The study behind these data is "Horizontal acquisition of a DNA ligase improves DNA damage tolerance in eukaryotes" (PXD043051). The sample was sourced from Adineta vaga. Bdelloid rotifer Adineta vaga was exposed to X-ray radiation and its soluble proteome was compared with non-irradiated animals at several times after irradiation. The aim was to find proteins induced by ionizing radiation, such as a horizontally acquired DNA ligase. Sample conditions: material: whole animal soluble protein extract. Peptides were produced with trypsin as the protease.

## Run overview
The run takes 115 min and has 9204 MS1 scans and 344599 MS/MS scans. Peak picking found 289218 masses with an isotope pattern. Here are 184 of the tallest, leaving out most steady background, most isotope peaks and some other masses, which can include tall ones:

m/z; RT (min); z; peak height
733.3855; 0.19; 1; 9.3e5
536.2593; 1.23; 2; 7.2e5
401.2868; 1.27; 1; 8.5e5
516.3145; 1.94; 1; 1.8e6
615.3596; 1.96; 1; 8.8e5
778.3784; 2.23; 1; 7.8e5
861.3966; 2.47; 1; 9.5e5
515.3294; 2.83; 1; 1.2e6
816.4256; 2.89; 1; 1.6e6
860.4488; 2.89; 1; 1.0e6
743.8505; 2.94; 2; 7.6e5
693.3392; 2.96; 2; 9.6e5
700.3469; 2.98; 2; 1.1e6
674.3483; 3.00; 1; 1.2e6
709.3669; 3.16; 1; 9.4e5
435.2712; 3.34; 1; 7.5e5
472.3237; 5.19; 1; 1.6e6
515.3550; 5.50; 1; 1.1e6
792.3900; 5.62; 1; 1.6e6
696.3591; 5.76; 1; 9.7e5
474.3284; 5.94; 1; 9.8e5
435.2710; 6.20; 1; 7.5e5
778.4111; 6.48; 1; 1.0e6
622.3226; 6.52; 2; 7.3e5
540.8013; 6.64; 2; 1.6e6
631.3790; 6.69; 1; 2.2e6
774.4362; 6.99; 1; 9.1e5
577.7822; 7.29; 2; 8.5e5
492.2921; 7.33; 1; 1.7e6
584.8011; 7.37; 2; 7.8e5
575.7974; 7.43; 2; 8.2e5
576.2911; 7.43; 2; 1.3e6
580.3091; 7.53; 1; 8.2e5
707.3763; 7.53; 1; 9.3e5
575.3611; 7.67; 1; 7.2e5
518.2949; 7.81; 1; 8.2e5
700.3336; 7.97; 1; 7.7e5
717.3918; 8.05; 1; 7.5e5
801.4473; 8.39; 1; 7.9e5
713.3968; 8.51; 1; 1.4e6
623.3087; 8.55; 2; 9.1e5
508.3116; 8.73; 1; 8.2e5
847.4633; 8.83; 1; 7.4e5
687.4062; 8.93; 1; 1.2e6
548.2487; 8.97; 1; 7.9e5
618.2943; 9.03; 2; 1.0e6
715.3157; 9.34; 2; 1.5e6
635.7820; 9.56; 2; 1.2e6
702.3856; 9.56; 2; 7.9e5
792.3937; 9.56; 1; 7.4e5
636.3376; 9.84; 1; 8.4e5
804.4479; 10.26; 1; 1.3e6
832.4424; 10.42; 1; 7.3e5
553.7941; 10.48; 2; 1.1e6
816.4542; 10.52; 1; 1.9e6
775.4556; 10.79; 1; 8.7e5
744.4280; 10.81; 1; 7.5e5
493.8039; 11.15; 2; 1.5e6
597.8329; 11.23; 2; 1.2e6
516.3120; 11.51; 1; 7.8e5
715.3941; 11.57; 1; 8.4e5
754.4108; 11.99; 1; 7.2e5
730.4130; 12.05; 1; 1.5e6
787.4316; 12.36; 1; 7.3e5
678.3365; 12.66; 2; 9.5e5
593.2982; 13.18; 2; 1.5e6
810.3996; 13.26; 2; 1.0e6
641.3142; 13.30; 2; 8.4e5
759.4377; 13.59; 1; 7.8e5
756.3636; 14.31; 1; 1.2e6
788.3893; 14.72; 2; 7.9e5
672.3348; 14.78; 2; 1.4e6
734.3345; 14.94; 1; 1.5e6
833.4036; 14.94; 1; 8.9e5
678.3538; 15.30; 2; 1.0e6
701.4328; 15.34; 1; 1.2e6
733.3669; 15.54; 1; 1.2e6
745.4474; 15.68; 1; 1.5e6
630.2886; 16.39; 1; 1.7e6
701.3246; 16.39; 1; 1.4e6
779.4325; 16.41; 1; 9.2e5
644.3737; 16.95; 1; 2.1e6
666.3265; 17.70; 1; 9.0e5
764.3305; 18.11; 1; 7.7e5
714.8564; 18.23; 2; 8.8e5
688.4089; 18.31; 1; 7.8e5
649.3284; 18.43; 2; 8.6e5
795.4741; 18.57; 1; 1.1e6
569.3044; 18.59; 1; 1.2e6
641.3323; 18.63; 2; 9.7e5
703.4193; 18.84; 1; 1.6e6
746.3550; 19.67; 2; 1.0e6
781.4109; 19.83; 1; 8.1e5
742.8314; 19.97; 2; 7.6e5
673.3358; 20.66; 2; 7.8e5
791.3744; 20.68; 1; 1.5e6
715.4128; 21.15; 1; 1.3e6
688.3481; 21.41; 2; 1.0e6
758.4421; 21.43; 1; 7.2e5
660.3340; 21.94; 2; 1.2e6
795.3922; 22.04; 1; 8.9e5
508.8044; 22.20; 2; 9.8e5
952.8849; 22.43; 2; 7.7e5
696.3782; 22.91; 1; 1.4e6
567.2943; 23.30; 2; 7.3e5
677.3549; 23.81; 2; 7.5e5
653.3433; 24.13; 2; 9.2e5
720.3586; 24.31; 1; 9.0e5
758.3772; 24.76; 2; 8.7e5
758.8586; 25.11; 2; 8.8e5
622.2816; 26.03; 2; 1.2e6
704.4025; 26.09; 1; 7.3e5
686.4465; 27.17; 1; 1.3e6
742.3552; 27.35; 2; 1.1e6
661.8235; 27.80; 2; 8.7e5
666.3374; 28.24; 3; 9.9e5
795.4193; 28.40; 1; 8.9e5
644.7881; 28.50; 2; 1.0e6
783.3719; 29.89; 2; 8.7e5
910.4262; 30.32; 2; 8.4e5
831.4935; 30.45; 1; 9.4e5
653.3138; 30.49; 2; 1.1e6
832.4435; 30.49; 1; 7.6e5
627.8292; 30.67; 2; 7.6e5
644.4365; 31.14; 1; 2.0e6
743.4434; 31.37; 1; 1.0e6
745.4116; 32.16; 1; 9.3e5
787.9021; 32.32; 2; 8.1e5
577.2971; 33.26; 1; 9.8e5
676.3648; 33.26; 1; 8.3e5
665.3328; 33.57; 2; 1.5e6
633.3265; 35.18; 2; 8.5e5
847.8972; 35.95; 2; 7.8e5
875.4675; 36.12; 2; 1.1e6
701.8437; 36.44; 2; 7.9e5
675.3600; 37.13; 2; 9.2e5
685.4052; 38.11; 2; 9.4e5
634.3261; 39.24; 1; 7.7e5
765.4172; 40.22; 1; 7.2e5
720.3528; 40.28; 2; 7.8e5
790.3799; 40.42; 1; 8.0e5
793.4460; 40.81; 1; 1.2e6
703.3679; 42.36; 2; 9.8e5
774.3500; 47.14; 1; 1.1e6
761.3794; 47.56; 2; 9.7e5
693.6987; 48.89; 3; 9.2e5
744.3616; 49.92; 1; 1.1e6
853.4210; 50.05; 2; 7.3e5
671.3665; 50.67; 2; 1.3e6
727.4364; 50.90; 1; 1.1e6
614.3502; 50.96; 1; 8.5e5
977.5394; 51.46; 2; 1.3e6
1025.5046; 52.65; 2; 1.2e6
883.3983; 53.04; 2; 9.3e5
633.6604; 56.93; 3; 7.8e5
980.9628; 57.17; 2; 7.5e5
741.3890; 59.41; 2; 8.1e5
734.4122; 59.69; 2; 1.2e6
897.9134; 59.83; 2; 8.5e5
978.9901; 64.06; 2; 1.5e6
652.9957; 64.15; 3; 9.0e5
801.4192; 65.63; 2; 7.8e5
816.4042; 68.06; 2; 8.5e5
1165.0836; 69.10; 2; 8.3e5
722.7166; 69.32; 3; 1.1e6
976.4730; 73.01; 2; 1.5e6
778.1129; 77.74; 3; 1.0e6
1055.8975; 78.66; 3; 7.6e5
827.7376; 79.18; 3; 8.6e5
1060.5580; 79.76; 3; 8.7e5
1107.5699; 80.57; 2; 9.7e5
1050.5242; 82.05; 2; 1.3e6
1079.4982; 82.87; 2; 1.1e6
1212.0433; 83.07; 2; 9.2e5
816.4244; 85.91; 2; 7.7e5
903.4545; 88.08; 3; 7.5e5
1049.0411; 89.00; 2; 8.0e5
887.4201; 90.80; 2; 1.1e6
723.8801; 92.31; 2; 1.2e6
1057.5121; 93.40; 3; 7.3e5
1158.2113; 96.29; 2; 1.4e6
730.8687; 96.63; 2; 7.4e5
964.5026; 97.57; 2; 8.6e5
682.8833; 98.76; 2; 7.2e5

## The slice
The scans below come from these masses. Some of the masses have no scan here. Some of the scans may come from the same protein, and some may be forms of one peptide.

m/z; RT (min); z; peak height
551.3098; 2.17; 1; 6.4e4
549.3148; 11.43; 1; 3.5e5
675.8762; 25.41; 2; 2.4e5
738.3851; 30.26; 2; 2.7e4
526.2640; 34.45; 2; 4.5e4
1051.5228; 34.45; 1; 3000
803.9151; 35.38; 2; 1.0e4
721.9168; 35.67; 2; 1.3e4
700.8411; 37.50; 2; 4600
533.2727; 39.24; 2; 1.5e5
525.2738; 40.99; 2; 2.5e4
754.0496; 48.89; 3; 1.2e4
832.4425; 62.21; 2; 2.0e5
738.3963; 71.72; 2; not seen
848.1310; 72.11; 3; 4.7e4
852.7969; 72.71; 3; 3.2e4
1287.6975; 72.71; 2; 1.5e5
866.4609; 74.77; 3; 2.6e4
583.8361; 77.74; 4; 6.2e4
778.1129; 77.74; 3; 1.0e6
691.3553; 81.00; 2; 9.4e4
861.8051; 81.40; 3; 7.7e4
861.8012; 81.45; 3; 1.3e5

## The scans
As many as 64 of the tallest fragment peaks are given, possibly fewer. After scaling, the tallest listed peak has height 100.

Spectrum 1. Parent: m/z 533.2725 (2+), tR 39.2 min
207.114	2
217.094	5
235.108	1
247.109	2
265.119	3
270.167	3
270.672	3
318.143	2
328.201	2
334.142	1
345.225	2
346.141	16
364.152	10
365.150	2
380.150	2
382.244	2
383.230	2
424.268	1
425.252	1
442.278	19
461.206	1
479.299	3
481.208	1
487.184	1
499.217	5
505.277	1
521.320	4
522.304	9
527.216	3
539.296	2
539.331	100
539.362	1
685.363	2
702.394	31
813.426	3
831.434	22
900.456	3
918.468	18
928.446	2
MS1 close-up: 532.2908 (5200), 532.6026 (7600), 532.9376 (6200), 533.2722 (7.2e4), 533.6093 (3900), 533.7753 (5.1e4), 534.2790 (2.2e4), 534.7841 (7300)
Explained peaks: y3 = 345.225, y4 = 442.278, y5 = 539.331, y5 2+ = 270.167, y6 = 702.394, y7 = 831.434, y8 = 918.468, b2 = 235.108, b3 = 364.152, b4 = 527.216, y3-NH3 = 328.201, y4-H2O = 424.268, y4-NH3 = 425.252, y5-NH3 = 522.304, y6-NH3 = 685.363, y7-H2O = 813.426, y8-H2O = 900.456, b3-H2O = 346.141, a2 = 207.114, a4 = 499.217
Best candidate: FSEYPPLGR, 95%
Source protein: a variant or close relative of Elongation factor 1-alpha (EDS130_LOCUS36439, A0A815LK59, Adineta ricciae)

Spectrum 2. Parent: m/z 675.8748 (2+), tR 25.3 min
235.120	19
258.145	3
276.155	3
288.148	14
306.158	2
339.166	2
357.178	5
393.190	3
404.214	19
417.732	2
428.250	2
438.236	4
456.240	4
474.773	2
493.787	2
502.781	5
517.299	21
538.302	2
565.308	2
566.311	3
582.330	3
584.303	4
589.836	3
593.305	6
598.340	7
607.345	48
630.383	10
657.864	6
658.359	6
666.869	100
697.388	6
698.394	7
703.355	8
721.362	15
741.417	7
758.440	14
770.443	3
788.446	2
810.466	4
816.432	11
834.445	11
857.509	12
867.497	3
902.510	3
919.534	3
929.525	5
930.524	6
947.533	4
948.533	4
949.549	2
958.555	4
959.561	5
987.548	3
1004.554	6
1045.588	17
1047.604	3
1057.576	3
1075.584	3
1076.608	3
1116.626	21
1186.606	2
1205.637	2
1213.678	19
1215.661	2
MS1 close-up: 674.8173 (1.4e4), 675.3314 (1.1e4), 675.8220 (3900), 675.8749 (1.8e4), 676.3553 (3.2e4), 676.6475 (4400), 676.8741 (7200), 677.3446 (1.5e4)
Explained peaks: none
Best candidate: no peptide assigned

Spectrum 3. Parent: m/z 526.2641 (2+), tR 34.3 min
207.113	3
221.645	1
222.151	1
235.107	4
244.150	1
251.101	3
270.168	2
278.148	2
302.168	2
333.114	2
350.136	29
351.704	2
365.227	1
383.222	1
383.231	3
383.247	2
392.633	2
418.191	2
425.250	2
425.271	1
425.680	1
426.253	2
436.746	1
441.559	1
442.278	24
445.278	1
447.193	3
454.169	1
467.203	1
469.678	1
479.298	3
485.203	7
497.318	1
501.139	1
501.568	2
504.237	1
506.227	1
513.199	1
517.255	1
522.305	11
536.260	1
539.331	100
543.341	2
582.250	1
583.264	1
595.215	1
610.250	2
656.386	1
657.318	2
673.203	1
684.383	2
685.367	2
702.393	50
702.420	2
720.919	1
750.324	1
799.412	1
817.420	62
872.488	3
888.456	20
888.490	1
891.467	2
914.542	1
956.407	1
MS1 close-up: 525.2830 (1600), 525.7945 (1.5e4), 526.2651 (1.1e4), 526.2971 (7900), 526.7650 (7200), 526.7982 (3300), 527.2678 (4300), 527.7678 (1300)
Explained peaks: y4 = 442.278, y4 2+ = 221.645, y5 = 539.331, y5 2+ = 270.168, y6 = 702.393, y6 2+ = 351.704, y7 = 817.420, y8 = 888.456, b2 = 235.107, b3 = 350.136, b4 = 513.199, b5 = 610.250, y4-NH3 = 425.250, y5-NH3 = 522.305, y6-NH3 = 685.367, y7-H2O = 799.412, a2 = 207.113, a4 = 485.203, precursor-H2O 2+ = 517.255
Best candidate: YADYPPLGR, 90%
Source protein: a variant or close relative of Elongation factor 1-alpha (EDS130_LOCUS36439, A0A815LK59, Adineta ricciae)

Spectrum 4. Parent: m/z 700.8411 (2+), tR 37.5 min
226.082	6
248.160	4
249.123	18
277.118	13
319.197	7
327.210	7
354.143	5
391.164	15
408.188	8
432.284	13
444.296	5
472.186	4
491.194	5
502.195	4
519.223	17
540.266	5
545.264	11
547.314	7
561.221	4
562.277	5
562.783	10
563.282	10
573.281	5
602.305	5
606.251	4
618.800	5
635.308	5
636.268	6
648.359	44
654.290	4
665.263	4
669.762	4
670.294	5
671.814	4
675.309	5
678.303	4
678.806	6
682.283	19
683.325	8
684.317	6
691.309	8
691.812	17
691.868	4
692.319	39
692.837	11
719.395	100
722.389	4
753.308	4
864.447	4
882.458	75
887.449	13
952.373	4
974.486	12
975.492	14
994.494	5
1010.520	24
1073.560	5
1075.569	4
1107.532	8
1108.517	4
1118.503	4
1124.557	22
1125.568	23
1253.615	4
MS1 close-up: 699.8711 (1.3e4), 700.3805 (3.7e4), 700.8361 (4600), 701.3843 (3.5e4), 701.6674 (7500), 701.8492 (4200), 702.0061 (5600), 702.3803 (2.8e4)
Explained peaks: y2 = 248.160, y3 = 319.197, y4 = 432.284, y5 = 547.314, y6 = 648.359, y7 = 719.395, y8 = 882.458, y9 = 1010.520, y10 = 1124.557, y10 2+ = 562.783, y11 = 1253.615, b2 = 277.118, b3 = 391.164, b4 = 519.223, b5 = 682.283, b6 = 753.308, y8-H2O = 864.447, y10-NH3 = 1107.532, y11-NH3 2+ = 618.800, b4-NH3 = 502.195, b5-NH3 = 665.263, b8-NH3 = 952.373, a2 = 249.123, a5 = 654.290, precursor-NH3 2+ = 692.319, y10 2+ isotope = 563.282, y10 isotope = 1125.568
Best candidate: FENQYATDLATK, 99%
Source protein: VWFA domain-containing protein (EDS130_LOCUS29753, A0A815CK01, Adineta ricciae)

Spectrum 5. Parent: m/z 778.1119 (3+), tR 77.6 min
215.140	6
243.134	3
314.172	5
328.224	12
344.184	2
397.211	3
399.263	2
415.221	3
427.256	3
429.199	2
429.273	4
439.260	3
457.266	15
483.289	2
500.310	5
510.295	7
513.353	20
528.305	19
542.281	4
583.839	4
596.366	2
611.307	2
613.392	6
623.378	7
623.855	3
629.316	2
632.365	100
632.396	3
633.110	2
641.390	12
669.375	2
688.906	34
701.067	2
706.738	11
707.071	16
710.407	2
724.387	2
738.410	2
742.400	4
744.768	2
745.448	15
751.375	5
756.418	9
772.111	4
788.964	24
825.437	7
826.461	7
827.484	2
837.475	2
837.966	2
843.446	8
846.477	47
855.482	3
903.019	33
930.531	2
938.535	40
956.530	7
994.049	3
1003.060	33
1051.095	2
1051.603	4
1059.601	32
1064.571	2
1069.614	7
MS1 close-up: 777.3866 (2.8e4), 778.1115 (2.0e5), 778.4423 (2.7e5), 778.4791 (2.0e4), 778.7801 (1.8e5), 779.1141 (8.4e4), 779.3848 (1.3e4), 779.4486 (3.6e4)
Explained peaks: none
Best candidate: no peptide assigned

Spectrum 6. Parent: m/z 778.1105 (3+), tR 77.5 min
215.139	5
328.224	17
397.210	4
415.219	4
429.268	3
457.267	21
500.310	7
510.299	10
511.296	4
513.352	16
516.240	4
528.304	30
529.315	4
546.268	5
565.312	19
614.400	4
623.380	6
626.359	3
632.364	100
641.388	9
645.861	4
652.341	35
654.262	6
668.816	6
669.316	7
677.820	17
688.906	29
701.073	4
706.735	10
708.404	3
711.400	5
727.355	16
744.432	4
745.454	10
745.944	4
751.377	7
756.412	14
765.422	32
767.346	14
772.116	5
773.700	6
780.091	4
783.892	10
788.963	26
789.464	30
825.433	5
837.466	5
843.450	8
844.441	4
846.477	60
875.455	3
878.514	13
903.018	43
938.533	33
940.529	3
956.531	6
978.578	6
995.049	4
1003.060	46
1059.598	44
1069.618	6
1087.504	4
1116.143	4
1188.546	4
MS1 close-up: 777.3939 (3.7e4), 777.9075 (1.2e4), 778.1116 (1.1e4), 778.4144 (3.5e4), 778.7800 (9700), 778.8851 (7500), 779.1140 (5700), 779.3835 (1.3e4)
Explained peaks: none
Best candidate: no confident match

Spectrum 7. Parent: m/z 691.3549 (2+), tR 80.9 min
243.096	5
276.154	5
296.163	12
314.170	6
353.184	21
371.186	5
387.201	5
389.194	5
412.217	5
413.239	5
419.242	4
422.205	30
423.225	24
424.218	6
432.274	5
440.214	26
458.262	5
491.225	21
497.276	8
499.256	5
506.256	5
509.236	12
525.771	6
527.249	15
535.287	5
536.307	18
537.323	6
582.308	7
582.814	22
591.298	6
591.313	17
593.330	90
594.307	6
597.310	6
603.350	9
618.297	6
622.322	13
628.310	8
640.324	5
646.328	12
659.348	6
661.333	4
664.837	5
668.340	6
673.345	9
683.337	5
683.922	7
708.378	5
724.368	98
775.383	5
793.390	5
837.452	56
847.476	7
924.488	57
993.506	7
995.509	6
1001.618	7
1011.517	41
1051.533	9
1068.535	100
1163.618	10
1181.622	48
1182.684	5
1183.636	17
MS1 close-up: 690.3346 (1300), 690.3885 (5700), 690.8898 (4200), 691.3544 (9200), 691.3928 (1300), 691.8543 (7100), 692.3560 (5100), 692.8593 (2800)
Explained peaks: y2 = 276.154, y3 = 423.225, y4 = 536.307, y5 = 593.330, y6 = 724.368, y7 = 837.452, y8 = 924.488, y9 = 1011.517, y10 = 1068.535, y11 = 1181.622, y11 2+ = 591.313, b3 = 314.170, y9-H2O = 993.506, y10-H2O 2+ = 525.771, y11-H2O = 1163.618, y11-H2O 2+ = 582.308, b3-H2O = 296.163, b4-H2O = 353.184, b5-H2O = 440.214, b6-H2O = 527.249, b7-H2O = 640.324
Best candidate: EALGSSLMGLFEK, 75% / other, 25%

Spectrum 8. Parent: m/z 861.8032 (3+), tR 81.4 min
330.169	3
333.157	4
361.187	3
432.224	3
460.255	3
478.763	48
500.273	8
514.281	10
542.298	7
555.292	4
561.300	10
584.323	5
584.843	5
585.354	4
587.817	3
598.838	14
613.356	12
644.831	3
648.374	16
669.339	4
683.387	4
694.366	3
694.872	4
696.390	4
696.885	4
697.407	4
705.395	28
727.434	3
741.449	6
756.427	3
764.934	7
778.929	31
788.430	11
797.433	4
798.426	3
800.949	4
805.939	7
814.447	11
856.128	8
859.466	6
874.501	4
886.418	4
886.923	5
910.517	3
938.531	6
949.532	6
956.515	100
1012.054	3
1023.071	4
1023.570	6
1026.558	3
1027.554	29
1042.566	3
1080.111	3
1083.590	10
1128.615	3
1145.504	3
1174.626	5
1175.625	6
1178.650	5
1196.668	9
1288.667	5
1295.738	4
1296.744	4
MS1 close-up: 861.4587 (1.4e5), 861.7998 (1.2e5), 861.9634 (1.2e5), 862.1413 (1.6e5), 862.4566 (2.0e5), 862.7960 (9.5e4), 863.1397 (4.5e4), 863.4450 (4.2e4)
Explained peaks: y5 = 561.300, y7 = 788.430, y8 = 859.466, y9 = 956.515, y9 2+ = 478.763, y10 = 1027.554, y10 2+ = 514.281, y11 = 1174.626, y11 2+ = 587.817, y12 = 1288.667, y12 2+ = 644.831, y13 2+ = 694.366, y19 2+ = 1042.566, b5 = 500.273, b6 = 613.356, b7 = 741.449, b10 = 1083.590, b10 2+ = 542.298, b11 = 1196.668, b11 2+ = 598.838, b12 = 1295.738, b12 2+ = 648.374, b13 2+ = 705.395, b14 2+ = 778.929, b15 2+ = 814.447, b19 2+ = 1012.054, b11-H2O = 1178.650, b13-H2O 2+ = 696.390, b13-NH3 2+ = 696.885, b15-NH3 2+ = 805.939, precursor-NH3 3+ = 856.128, NFA internal = 333.157, VNF internal = 361.187, VNFA internal = 432.224, PNMIVN internal = 669.339, y13 2+ isotope = 694.872, y11 isotope = 1175.625, b12 isotope = 1296.744
Best candidate: VE[+14.0157]TGVLKPNMIVNFAPANLSGE[+14.0157]VR, 35% / other, 65%
Source protein: a variant or close relative of Elongation factor 1-alpha (EDS130_LOCUS36439, A0A815LK59, Adineta ricciae), if the peptide is right

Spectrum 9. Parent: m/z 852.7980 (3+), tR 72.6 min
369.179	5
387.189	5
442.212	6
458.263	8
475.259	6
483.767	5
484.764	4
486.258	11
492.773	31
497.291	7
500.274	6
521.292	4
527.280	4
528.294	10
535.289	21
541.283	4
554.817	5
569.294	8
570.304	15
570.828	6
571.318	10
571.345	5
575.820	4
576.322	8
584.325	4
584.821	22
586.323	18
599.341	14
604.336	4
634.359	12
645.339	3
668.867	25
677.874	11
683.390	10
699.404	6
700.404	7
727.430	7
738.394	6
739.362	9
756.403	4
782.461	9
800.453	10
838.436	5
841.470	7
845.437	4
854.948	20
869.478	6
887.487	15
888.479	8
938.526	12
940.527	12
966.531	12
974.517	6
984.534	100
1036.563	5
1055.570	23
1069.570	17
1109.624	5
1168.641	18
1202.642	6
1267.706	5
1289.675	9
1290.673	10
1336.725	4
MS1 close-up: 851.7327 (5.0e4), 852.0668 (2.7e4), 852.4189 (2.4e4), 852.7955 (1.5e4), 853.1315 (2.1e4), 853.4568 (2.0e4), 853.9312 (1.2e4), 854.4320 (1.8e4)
Explained peaks: y8 = 845.437, b4 = 387.189, b5 = 486.258, b6 = 599.341, b7 = 727.430, b9 = 938.526, b10 = 1069.570, b10 2+ = 535.289, y7-H2O = 756.403, b4-H2O = 369.179, a5 = 458.263, a6 = 571.345
Best candidate: VETGVLKPNMIVNFAPANLSGEVR at M+1, 50% / other, 50%
Source protein: a variant or close relative of Elongation factor 1-alpha (EDS130_LOCUS36439, A0A815LK59, Adineta ricciae), if the peptide is right

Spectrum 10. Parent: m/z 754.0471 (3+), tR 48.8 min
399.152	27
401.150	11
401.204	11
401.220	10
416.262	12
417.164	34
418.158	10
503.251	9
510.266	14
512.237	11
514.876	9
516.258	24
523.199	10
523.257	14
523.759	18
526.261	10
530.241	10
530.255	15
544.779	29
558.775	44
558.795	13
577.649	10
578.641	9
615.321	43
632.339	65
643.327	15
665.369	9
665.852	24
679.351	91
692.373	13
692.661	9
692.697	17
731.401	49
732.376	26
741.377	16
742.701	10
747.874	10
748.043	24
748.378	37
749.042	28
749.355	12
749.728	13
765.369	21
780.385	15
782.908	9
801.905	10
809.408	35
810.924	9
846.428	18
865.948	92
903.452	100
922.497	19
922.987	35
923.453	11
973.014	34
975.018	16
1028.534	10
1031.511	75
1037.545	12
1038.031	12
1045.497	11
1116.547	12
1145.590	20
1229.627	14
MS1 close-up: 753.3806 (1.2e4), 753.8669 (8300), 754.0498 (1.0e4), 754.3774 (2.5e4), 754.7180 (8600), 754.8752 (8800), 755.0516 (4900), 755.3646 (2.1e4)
Explained peaks: y3 = 416.262, y5 = 632.339, y6 = 731.401, y7 = 846.428, y8 = 903.452, y9 = 1031.511, y9 2+ = 516.258, y14 2+ = 809.408, y15 2+ = 865.948, y16 2+ = 922.497, y17 2+ = 973.014, y18 2+ = 1037.545, b4 = 417.164, b5 = 530.241, b6 = 643.327, b7 = 780.385, b9 = 1045.497, b9 2+ = 523.257, b10 = 1116.547, b10 2+ = 558.775, b11 = 1229.627, b11 2+ = 615.321, b12 2+ = 679.351, b14 2+ = 765.369, y13-NH3 2+ = 732.376, y18-H2O 2+ = 1028.534, b4-H2O = 399.152, b5-H2O = 512.237, precursor-H2O 3+ = 748.043, precursor-NH3 3+ = 748.378, b9 2+ isotope = 523.759
Best candidate: DAETILHQHAIQGDVTDIQR, 75% / other, 25%

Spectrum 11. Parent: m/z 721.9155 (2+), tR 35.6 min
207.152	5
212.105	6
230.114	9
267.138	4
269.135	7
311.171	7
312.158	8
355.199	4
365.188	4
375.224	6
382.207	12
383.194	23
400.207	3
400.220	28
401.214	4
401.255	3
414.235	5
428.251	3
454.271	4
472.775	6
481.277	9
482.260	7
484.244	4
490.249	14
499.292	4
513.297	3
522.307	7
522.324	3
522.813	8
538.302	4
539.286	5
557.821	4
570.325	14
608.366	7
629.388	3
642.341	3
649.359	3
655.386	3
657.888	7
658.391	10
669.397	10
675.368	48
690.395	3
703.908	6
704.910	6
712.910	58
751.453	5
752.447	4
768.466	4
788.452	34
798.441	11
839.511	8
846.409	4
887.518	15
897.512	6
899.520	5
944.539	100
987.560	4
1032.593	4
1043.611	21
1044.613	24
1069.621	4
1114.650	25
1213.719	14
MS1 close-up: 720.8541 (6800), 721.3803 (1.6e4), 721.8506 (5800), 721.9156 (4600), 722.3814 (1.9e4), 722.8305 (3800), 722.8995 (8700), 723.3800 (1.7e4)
Explained peaks: y3 = 375.224, y4 = 490.249, y5 = 675.368, y6 = 788.452, y7 = 887.518, y8 = 944.539, y8 2+ = 472.775, y9 = 1043.611, y9 2+ = 522.307, y10 = 1114.650, y10 2+ = 557.821, y11 = 1213.719, y12 2+ = 657.888, b2 = 230.114, b4 = 400.220, b5 = 499.292, b7 = 655.386, b8 = 768.466, y9-H2O 2+ = 513.297, b2-H2O = 212.105, b3-H2O = 311.171, b3-NH3 = 312.158, b4-H2O = 382.207, b4-NH3 = 383.194, b5-H2O = 481.277, b5-NH3 = 482.260, b6-H2O = 538.302, b6-NH3 = 539.286, precursor-H2O 2+ = 712.910, IK[+57.0215]D internal = 414.235, y9 2+ isotope = 522.813, y12 2+ isotope = 658.391, y9 isotope = 1044.613
Best candidate: QTVAVGVIK[+57.0215]DVEK, 75% / other, 25%
Source protein: a variant or close relative of Elongation factor 1-alpha (EDS130_LOCUS36439, A0A815LK59, Adineta ricciae), if the peptide is right

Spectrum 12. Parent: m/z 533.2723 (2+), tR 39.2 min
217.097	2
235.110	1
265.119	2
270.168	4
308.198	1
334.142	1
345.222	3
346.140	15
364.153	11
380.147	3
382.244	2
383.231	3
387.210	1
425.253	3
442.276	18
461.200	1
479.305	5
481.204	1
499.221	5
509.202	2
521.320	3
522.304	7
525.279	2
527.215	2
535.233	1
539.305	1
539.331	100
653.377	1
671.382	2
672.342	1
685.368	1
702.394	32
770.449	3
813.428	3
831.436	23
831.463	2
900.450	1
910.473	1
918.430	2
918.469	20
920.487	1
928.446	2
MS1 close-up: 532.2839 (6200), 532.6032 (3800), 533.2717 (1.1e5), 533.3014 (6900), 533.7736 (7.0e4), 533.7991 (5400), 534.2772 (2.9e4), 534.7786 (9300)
Same precursor as scan 1 and at about the same time. Shared peaks include scan 1's b4, y3, y4, y5, y5 2+, y6, y7 and y8.
Explained peaks: y3 = 345.222, y4 = 442.276, y5 = 539.331, y5 2+ = 270.168, y6 = 702.394, y7 = 831.436, y8 = 918.469, b2 = 235.110, b3 = 364.153, b4 = 527.215, y4-NH3 = 425.253, y5-NH3 = 522.304, y6-NH3 = 685.368, y7-H2O = 813.428, y8-H2O = 900.450, b2-H2O = 217.097, b3-H2O = 346.140, b4-H2O = 509.202, a4 = 499.221, PPL internal = 308.198, SEY internal = 380.147
Best candidate: FSEYPPLGR, 98%
Source protein: a variant or close relative of Elongation factor 1-alpha (EDS130_LOCUS36439, A0A815LK59, Adineta ricciae)

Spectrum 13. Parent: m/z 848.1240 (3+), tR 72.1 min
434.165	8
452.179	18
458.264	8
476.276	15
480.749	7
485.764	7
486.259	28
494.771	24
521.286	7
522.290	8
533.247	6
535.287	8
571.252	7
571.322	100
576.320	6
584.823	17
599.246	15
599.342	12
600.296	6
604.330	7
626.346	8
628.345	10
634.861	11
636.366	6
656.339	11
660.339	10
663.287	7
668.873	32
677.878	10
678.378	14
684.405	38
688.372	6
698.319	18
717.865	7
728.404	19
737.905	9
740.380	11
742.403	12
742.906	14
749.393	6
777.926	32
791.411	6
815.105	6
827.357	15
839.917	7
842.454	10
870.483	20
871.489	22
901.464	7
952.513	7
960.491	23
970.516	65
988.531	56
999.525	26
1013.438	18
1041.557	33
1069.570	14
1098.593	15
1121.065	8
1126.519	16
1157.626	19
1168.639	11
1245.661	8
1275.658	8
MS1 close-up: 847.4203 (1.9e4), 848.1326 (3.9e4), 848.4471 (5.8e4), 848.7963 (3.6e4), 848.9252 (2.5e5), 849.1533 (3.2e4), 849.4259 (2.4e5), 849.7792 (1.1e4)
Explained peaks: none
Best candidate: no reliable match

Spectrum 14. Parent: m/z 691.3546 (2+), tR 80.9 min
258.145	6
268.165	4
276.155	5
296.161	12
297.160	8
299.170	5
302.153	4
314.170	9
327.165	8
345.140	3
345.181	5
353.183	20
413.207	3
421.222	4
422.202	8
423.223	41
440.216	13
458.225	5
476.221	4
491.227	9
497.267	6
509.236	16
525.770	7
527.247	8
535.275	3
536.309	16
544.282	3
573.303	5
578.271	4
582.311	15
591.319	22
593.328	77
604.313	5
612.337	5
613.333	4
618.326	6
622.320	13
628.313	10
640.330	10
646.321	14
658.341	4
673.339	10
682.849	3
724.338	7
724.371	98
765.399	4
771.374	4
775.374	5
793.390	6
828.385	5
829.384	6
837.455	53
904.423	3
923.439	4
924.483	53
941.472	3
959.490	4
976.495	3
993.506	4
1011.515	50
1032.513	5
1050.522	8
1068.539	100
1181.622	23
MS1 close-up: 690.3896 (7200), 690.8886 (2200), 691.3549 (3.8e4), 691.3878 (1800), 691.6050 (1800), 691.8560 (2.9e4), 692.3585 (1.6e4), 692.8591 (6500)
Explained peaks: y2 = 276.155, y3 = 423.223, y4 = 536.309, y5 = 593.328, y6 = 724.371, y7 = 837.455, y8 = 924.483, y9 = 1011.515, y10 = 1068.539, y11 = 1181.622, y11 2+ = 591.319, b3 = 314.170, b5 = 458.225, b7 = 658.341, b10 = 959.490, y2-H2O = 258.145, y9-H2O = 993.506, y10-H2O = 1050.522, y10-H2O 2+ = 525.770, y11-H2O 2+ = 582.311, y12-NH3 2+ = 618.326, b3-H2O = 296.161, b4-H2O = 353.183, b5-H2O = 440.216, b6-H2O = 527.247, b7-H2O = 640.330, b8-H2O = 771.374, b9-H2O = 828.385, b10-H2O = 941.472, precursor-NH3 2+ = 682.849, LMG internal = 302.153, b9-H2O isotope = 829.384
Best candidate: EALGSSLMGLFEK, 75% / other, 25%

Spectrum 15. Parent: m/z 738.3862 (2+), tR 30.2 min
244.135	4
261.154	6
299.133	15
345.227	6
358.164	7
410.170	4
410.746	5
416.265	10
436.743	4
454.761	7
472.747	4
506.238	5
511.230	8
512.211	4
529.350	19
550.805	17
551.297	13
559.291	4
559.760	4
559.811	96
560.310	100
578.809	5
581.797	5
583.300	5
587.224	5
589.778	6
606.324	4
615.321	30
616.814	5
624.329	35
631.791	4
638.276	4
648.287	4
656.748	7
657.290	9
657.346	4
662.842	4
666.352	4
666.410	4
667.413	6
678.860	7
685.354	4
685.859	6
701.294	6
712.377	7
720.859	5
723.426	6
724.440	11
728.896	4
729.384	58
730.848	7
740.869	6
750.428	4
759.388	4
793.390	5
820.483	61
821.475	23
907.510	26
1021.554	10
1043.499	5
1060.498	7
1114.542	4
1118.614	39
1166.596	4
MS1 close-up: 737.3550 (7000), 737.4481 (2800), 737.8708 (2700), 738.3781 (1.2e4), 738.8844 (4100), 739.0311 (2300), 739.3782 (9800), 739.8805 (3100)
Explained peaks: y3 = 345.227, y4 = 416.265, y5 = 529.350, y6 = 666.410, y7 = 723.426, y8 = 820.483, y8 2+ = 410.746, y9 = 907.510, y10 = 1021.554, y11 = 1118.614, y11 2+ = 559.811, y12 2+ = 624.329, b3 = 358.164, y11-H2O 2+ = 550.805, y11-NH3 2+ = 551.297, y12-H2O 2+ = 615.321, b6-H2O = 638.276, precursor-H2O 2+ = 729.384, y11 2+ isotope = 560.310
Best candidate: EVEPNSPGHLAGLR, 99%
Source protein: PDZ domain-containing protein (XAT740_LOCUS28929, A0A815DT20, Adineta ricciae)

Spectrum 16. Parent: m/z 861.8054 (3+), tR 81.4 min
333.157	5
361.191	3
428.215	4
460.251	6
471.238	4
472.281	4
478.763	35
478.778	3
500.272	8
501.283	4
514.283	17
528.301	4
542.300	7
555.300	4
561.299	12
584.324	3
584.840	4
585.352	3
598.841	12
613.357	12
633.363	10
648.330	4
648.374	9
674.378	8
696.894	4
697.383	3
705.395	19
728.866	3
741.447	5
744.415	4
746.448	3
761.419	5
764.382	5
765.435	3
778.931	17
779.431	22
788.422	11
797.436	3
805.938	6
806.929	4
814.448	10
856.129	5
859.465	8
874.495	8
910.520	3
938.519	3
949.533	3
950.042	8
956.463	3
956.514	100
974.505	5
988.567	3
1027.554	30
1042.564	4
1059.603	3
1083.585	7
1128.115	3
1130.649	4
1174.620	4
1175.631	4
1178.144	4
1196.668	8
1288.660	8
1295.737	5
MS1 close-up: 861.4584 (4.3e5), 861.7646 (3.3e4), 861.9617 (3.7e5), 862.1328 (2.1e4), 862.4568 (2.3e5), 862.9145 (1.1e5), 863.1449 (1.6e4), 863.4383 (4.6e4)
Explained peaks: y5 = 561.299, y6 = 674.378, y7 = 788.422, y8 = 859.465, y9 = 956.514, y9 2+ = 478.763, y10 = 1027.554, y10 2+ = 514.283, y11 = 1174.620, y12 = 1288.660, y19 2+ = 1042.564, b5 = 500.272, b6 = 613.357, b7 = 741.447, b10 = 1083.585, b10 2+ = 542.300, b11 = 1196.668, b11 2+ = 598.841, b12 = 1295.737, b12 2+ = 648.374, b13 2+ = 705.395, b14 2+ = 778.931, b15 2+ = 814.448, y9-H2O = 938.519, b15-NH3 2+ = 805.938, precursor-NH3 3+ = 856.129, NFA internal = 333.157, KPNM internal = 471.238, PNMIV internal = 555.300, b14 2+ isotope = 779.431, y11 isotope = 1175.631
Best candidate: VE[+14.0157]TGVLKPNMIVNFAPANLSGE[+14.0157]VR, 55% / other, 45%
Source protein: a variant or close relative of Elongation factor 1-alpha (EDS130_LOCUS36439, A0A815LK59, Adineta ricciae), if the peptide is right

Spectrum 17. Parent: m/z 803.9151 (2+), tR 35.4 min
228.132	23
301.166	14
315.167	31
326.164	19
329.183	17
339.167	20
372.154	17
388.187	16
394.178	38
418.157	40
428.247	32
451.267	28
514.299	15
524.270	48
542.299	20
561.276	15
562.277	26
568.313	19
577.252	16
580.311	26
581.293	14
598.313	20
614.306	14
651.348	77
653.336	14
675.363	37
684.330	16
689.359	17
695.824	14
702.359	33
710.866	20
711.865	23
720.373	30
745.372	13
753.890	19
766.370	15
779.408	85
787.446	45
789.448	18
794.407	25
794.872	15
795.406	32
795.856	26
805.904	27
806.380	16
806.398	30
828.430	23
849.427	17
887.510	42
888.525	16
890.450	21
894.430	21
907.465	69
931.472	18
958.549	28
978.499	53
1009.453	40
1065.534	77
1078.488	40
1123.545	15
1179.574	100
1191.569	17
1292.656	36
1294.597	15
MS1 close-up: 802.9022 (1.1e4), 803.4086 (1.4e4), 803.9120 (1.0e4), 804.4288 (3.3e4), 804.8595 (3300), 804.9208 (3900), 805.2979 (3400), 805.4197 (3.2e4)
Explained peaks: y3 = 451.267, y4 = 580.311, y5 = 651.348, y6 = 779.408, y7 = 907.465, y8 = 978.499, y9 = 1065.534, y10 = 1179.574, y11 = 1292.656, y12 2+ = 710.866, b3 = 315.167, b4 = 428.247, b5 = 542.299, b8 = 828.430, y7-NH3 = 890.450, y9-H2O 2+ = 524.270, y10-H2O 2+ = 581.293, y12-NH3 2+ = 702.359, y13-H2O 2+ = 745.372, a5 = 514.299, precursor-NH3 2+ = 795.406, LN internal = 228.132, SQL internal = 329.183
Best candidate: VSQLNSAQQAEYLR, 99%
Source protein: VWFA domain-containing protein (EDS130_LOCUS29753, A0A815CK01, Adineta ricciae)

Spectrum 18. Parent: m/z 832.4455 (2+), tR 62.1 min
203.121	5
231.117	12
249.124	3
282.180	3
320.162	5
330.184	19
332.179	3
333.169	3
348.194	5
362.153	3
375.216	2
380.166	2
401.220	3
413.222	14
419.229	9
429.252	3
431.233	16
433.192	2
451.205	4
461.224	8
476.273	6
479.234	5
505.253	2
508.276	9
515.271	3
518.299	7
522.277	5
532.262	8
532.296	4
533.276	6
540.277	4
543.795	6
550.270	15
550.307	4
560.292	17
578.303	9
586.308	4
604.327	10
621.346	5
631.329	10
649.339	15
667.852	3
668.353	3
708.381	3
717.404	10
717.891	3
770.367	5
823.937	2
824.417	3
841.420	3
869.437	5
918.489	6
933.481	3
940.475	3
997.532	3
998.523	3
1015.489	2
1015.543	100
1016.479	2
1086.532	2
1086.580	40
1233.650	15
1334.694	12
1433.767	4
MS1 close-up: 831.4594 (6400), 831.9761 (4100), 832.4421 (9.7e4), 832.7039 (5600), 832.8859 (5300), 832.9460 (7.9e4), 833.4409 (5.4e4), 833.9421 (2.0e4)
Explained peaks: y4 = 476.273, y5 = 604.327, y6 = 717.404, y12 = 1334.694, y12 2+ = 667.852, y13 = 1433.767, b2 = 231.117, b3 = 330.184, y7-NH3 2+ = 401.220, y13-H2O 2+ = 708.381, a2 = 203.121, precursor-NH3 2+ = 823.937, y12 2+ isotope = 668.353
Best candidate: MVVNFAPSTIQTEVK, 45% / other, 55%
Source protein: a variant or close relative of Elongation factor 1-alpha (EDS130_LOCUS36439, A0A815LK59, Adineta ricciae), if the peptide is right

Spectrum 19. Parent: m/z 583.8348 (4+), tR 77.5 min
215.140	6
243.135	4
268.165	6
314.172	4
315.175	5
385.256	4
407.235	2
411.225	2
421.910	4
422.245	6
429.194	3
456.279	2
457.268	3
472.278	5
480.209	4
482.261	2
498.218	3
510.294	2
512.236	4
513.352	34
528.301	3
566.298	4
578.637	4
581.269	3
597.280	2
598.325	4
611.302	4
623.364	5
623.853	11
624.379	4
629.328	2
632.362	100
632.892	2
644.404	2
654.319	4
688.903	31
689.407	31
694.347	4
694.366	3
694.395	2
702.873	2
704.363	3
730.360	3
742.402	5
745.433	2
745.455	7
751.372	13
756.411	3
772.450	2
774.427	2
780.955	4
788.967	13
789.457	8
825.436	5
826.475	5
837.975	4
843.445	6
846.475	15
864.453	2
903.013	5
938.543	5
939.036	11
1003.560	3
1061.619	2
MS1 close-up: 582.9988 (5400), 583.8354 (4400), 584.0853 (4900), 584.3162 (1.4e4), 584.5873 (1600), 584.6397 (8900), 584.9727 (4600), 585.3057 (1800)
Explained peaks: none
Best candidate: unknown

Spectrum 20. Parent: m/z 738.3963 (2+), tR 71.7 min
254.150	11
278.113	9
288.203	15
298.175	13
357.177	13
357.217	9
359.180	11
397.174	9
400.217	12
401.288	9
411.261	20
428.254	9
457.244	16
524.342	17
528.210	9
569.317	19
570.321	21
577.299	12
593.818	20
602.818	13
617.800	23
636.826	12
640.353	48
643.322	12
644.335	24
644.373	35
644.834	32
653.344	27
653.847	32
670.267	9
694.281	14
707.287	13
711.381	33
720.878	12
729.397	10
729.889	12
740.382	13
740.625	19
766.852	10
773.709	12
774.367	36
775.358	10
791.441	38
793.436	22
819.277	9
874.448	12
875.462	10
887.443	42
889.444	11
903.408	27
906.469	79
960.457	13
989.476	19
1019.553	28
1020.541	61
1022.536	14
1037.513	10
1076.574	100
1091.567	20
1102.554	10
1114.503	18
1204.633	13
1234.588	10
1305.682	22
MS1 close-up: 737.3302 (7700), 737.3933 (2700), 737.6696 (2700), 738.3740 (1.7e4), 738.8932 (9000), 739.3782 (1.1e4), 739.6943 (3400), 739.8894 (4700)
Explained peaks: y2 = 288.203, y3 = 401.288, y5 = 644.373, y6 = 791.441, y7 = 906.469, y8 = 1019.553, y9 = 1076.574, y10 = 1204.633, y10 2+ = 602.818, y11 = 1305.682, y11 2+ = 653.344, b4 = 400.217, b5 = 457.244, b6 = 570.321, y7-NH3 = 889.444, y10-H2O 2+ = 593.818, y11-H2O 2+ = 644.335, y11-NH3 2+ = 644.834, b3-H2O = 254.150, precursor-H2O 2+ = 729.397, precursor-NH3 2+ = 729.889, NEI internal = 357.177, y11 2+ isotope = 653.847
Best candidate: AVTQGLDFNEILR, 99%
Source protein: VWFA domain-containing protein (EDS130_LOCUS29753, A0A815CK01, Adineta ricciae)

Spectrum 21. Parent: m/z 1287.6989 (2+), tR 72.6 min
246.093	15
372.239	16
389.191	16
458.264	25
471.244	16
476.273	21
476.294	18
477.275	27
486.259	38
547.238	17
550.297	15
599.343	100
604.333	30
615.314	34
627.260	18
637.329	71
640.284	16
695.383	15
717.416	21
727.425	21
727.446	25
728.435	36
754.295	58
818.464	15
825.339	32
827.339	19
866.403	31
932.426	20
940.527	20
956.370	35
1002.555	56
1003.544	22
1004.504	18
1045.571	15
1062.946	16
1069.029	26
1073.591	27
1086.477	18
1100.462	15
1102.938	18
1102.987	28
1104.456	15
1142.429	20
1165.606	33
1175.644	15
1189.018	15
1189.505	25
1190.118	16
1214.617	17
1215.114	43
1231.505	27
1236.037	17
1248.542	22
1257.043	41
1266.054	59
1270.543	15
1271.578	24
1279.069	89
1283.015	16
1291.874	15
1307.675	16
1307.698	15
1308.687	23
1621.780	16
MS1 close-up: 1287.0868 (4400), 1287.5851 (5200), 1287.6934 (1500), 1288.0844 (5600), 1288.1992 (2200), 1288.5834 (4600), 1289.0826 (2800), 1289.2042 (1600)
Explained peaks: none
Best candidate: no confident match

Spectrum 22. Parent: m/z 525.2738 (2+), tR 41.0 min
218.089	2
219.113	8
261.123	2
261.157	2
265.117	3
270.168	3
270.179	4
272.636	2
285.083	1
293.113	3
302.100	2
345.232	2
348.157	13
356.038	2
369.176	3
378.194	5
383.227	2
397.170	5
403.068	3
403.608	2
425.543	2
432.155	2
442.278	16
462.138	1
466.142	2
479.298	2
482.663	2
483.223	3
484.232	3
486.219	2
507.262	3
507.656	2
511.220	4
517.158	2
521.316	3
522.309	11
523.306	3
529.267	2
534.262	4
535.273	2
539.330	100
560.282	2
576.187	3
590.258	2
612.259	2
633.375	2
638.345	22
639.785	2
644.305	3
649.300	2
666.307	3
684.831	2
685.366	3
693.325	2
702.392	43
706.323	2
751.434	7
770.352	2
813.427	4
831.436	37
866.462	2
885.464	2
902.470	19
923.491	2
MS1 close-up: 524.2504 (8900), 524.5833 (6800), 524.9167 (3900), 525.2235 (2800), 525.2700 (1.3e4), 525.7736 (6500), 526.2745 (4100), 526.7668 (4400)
Explained peaks: y4 = 442.278, y5 = 539.330, y5 2+ = 270.168, y6 = 702.392, y7 = 831.436, y8 = 902.470, b2 = 219.113, b3 = 348.157, b4 = 511.220, y5-NH3 = 522.309, y6-NH3 = 685.366, y7-H2O = 813.427, b5-H2O = 590.258, a4 = 483.223, YP internal = 261.123, EY-CO internal = 265.117, EY internal = 293.113
Best candidate: FAEYPPLGR, 95%
Source protein: a variant or close relative of Elongation factor 1-alpha (EDS130_LOCUS36439, A0A815LK59, Adineta ricciae)

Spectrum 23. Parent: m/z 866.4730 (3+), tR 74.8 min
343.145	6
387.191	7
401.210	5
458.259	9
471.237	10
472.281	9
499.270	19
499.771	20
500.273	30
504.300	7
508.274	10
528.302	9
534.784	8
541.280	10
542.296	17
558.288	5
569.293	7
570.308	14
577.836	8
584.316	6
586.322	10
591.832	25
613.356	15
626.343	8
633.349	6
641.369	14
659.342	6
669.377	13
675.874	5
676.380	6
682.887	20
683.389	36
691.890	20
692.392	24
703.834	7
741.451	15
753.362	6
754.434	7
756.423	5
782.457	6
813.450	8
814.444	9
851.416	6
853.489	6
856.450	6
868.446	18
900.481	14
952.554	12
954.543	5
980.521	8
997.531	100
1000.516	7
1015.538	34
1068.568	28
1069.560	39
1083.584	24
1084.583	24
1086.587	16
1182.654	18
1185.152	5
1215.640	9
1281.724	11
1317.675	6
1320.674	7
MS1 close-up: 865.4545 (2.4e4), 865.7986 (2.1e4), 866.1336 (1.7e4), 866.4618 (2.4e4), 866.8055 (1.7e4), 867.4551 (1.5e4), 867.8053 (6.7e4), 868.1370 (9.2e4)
Explained peaks: y4 = 458.259, y5 = 586.322, y22 2+ = 1185.152, b4 = 387.191, b5 = 500.273, b6 = 613.356, b7 = 741.451, b9 = 952.554, b10 = 1083.584, b10 2+ = 542.296, b11 = 1182.654, b11 2+ = 591.832, b12 = 1281.724, b12 2+ = 641.369, y5-NH3 = 569.293, b19-H2O 2+ = 997.531, a5 = 472.281, PNM internal = 343.145, KPNM internal = 471.237, PNMVV internal = 541.280, b10 isotope = 1084.583
Best candidate: VETGILKPNMVVNFAPSTIQT[-18.0106]EVK, 20% / VETGILKPNMVVNFAPSTIQTE[-18.0106]VK, 10% / other, 70%
Positional isomers that this scan does not fully resolve.
Source protein: a variant or close relative of Elongation factor 1-alpha (EDS130_LOCUS36439, A0A815LK59, Adineta ricciae), if the peptide is right

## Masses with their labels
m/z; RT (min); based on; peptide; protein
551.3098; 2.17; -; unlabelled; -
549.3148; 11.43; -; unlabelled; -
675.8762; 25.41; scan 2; unlabelled; -
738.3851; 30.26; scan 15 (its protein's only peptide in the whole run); EVEPNSPGHLAGLR; PDZ domain-containing protein (A0A815DT20) (rests on one peptide)
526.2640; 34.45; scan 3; YADYPPLGR; a variant or close relative of Elongation factor 1-alpha (A0A815LK59)
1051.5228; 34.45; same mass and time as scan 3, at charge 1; YADYPPLGR; a variant or close relative of Elongation factor 1-alpha (A0A815LK59)
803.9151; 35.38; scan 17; VSQLNSAQQAEYLR; VWFA domain-containing protein (A0A815CK01)
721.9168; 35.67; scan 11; QTVAVGVIK[+57.0215]DVEK (uncertain); a variant or close relative of Elongation factor 1-alpha (A0A815LK59), if the peptide is right
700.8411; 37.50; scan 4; FENQYATDLATK; VWFA domain-containing protein (A0A815CK01)
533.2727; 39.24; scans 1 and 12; FSEYPPLGR; a variant or close relative of Elongation factor 1-alpha (A0A815LK59)
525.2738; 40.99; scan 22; FAEYPPLGR; a variant or close relative of Elongation factor 1-alpha (A0A815LK59)
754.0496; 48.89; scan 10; DAETILHQHAIQGDVTDIQR (uncertain); -
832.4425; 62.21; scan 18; MVVNFAPSTIQTEVK (only a guess); a variant or close relative of Elongation factor 1-alpha (A0A815LK59), if the peptide is right
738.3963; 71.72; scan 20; AVTQGLDFNEILR; VWFA domain-containing protein (A0A815CK01)
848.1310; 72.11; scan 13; unlabelled; -
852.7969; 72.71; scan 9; VETGVLKPNMIVNFAPANLSGEVR at M+1 (uncertain); a variant or close relative of Elongation factor 1-alpha (A0A815LK59), if the peptide is right
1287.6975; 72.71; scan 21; unlabelled; -
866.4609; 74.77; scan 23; VETGILKPNMVVNFAPSTIQT[-18.0106]EVK (only a guess); a variant or close relative of Elongation factor 1-alpha (A0A815LK59), if the peptide is right
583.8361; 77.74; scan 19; unlabelled; -
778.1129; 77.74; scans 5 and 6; unlabelled; -
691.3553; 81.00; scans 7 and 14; EALGSSLMGLFEK (uncertain); -
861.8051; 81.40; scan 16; VE[+14.0157]TGVLKPNMIVNFAPANLSGE[+14.0157]VR (uncertain); a variant or close relative of Elongation factor 1-alpha (A0A815LK59), if the peptide is right
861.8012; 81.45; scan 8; VE[+14.0157]TGVLKPNMIVNFAPANLSGE[+14.0157]VR (only a guess); a variant or close relative of Elongation factor 1-alpha (A0A815LK59), if the peptide is right

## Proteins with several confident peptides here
- Scans 1, 3, 12 and 22: 3 peptides of Elongation factor 1-alpha (EDS130_LOCUS36439, A0A815LK59, Adineta ricciae) or of its close relatives. Scans 8, 9, 11, 16, 18 and 23 may belong here too.
- Scans 4, 17 and 20: 3 peptides of VWFA domain-containing protein (EDS130_LOCUS29753, A0A815CK01, Adineta ricciae). These scans cover residues 380-393, 409-421 and 845-856 of its 1043 residues.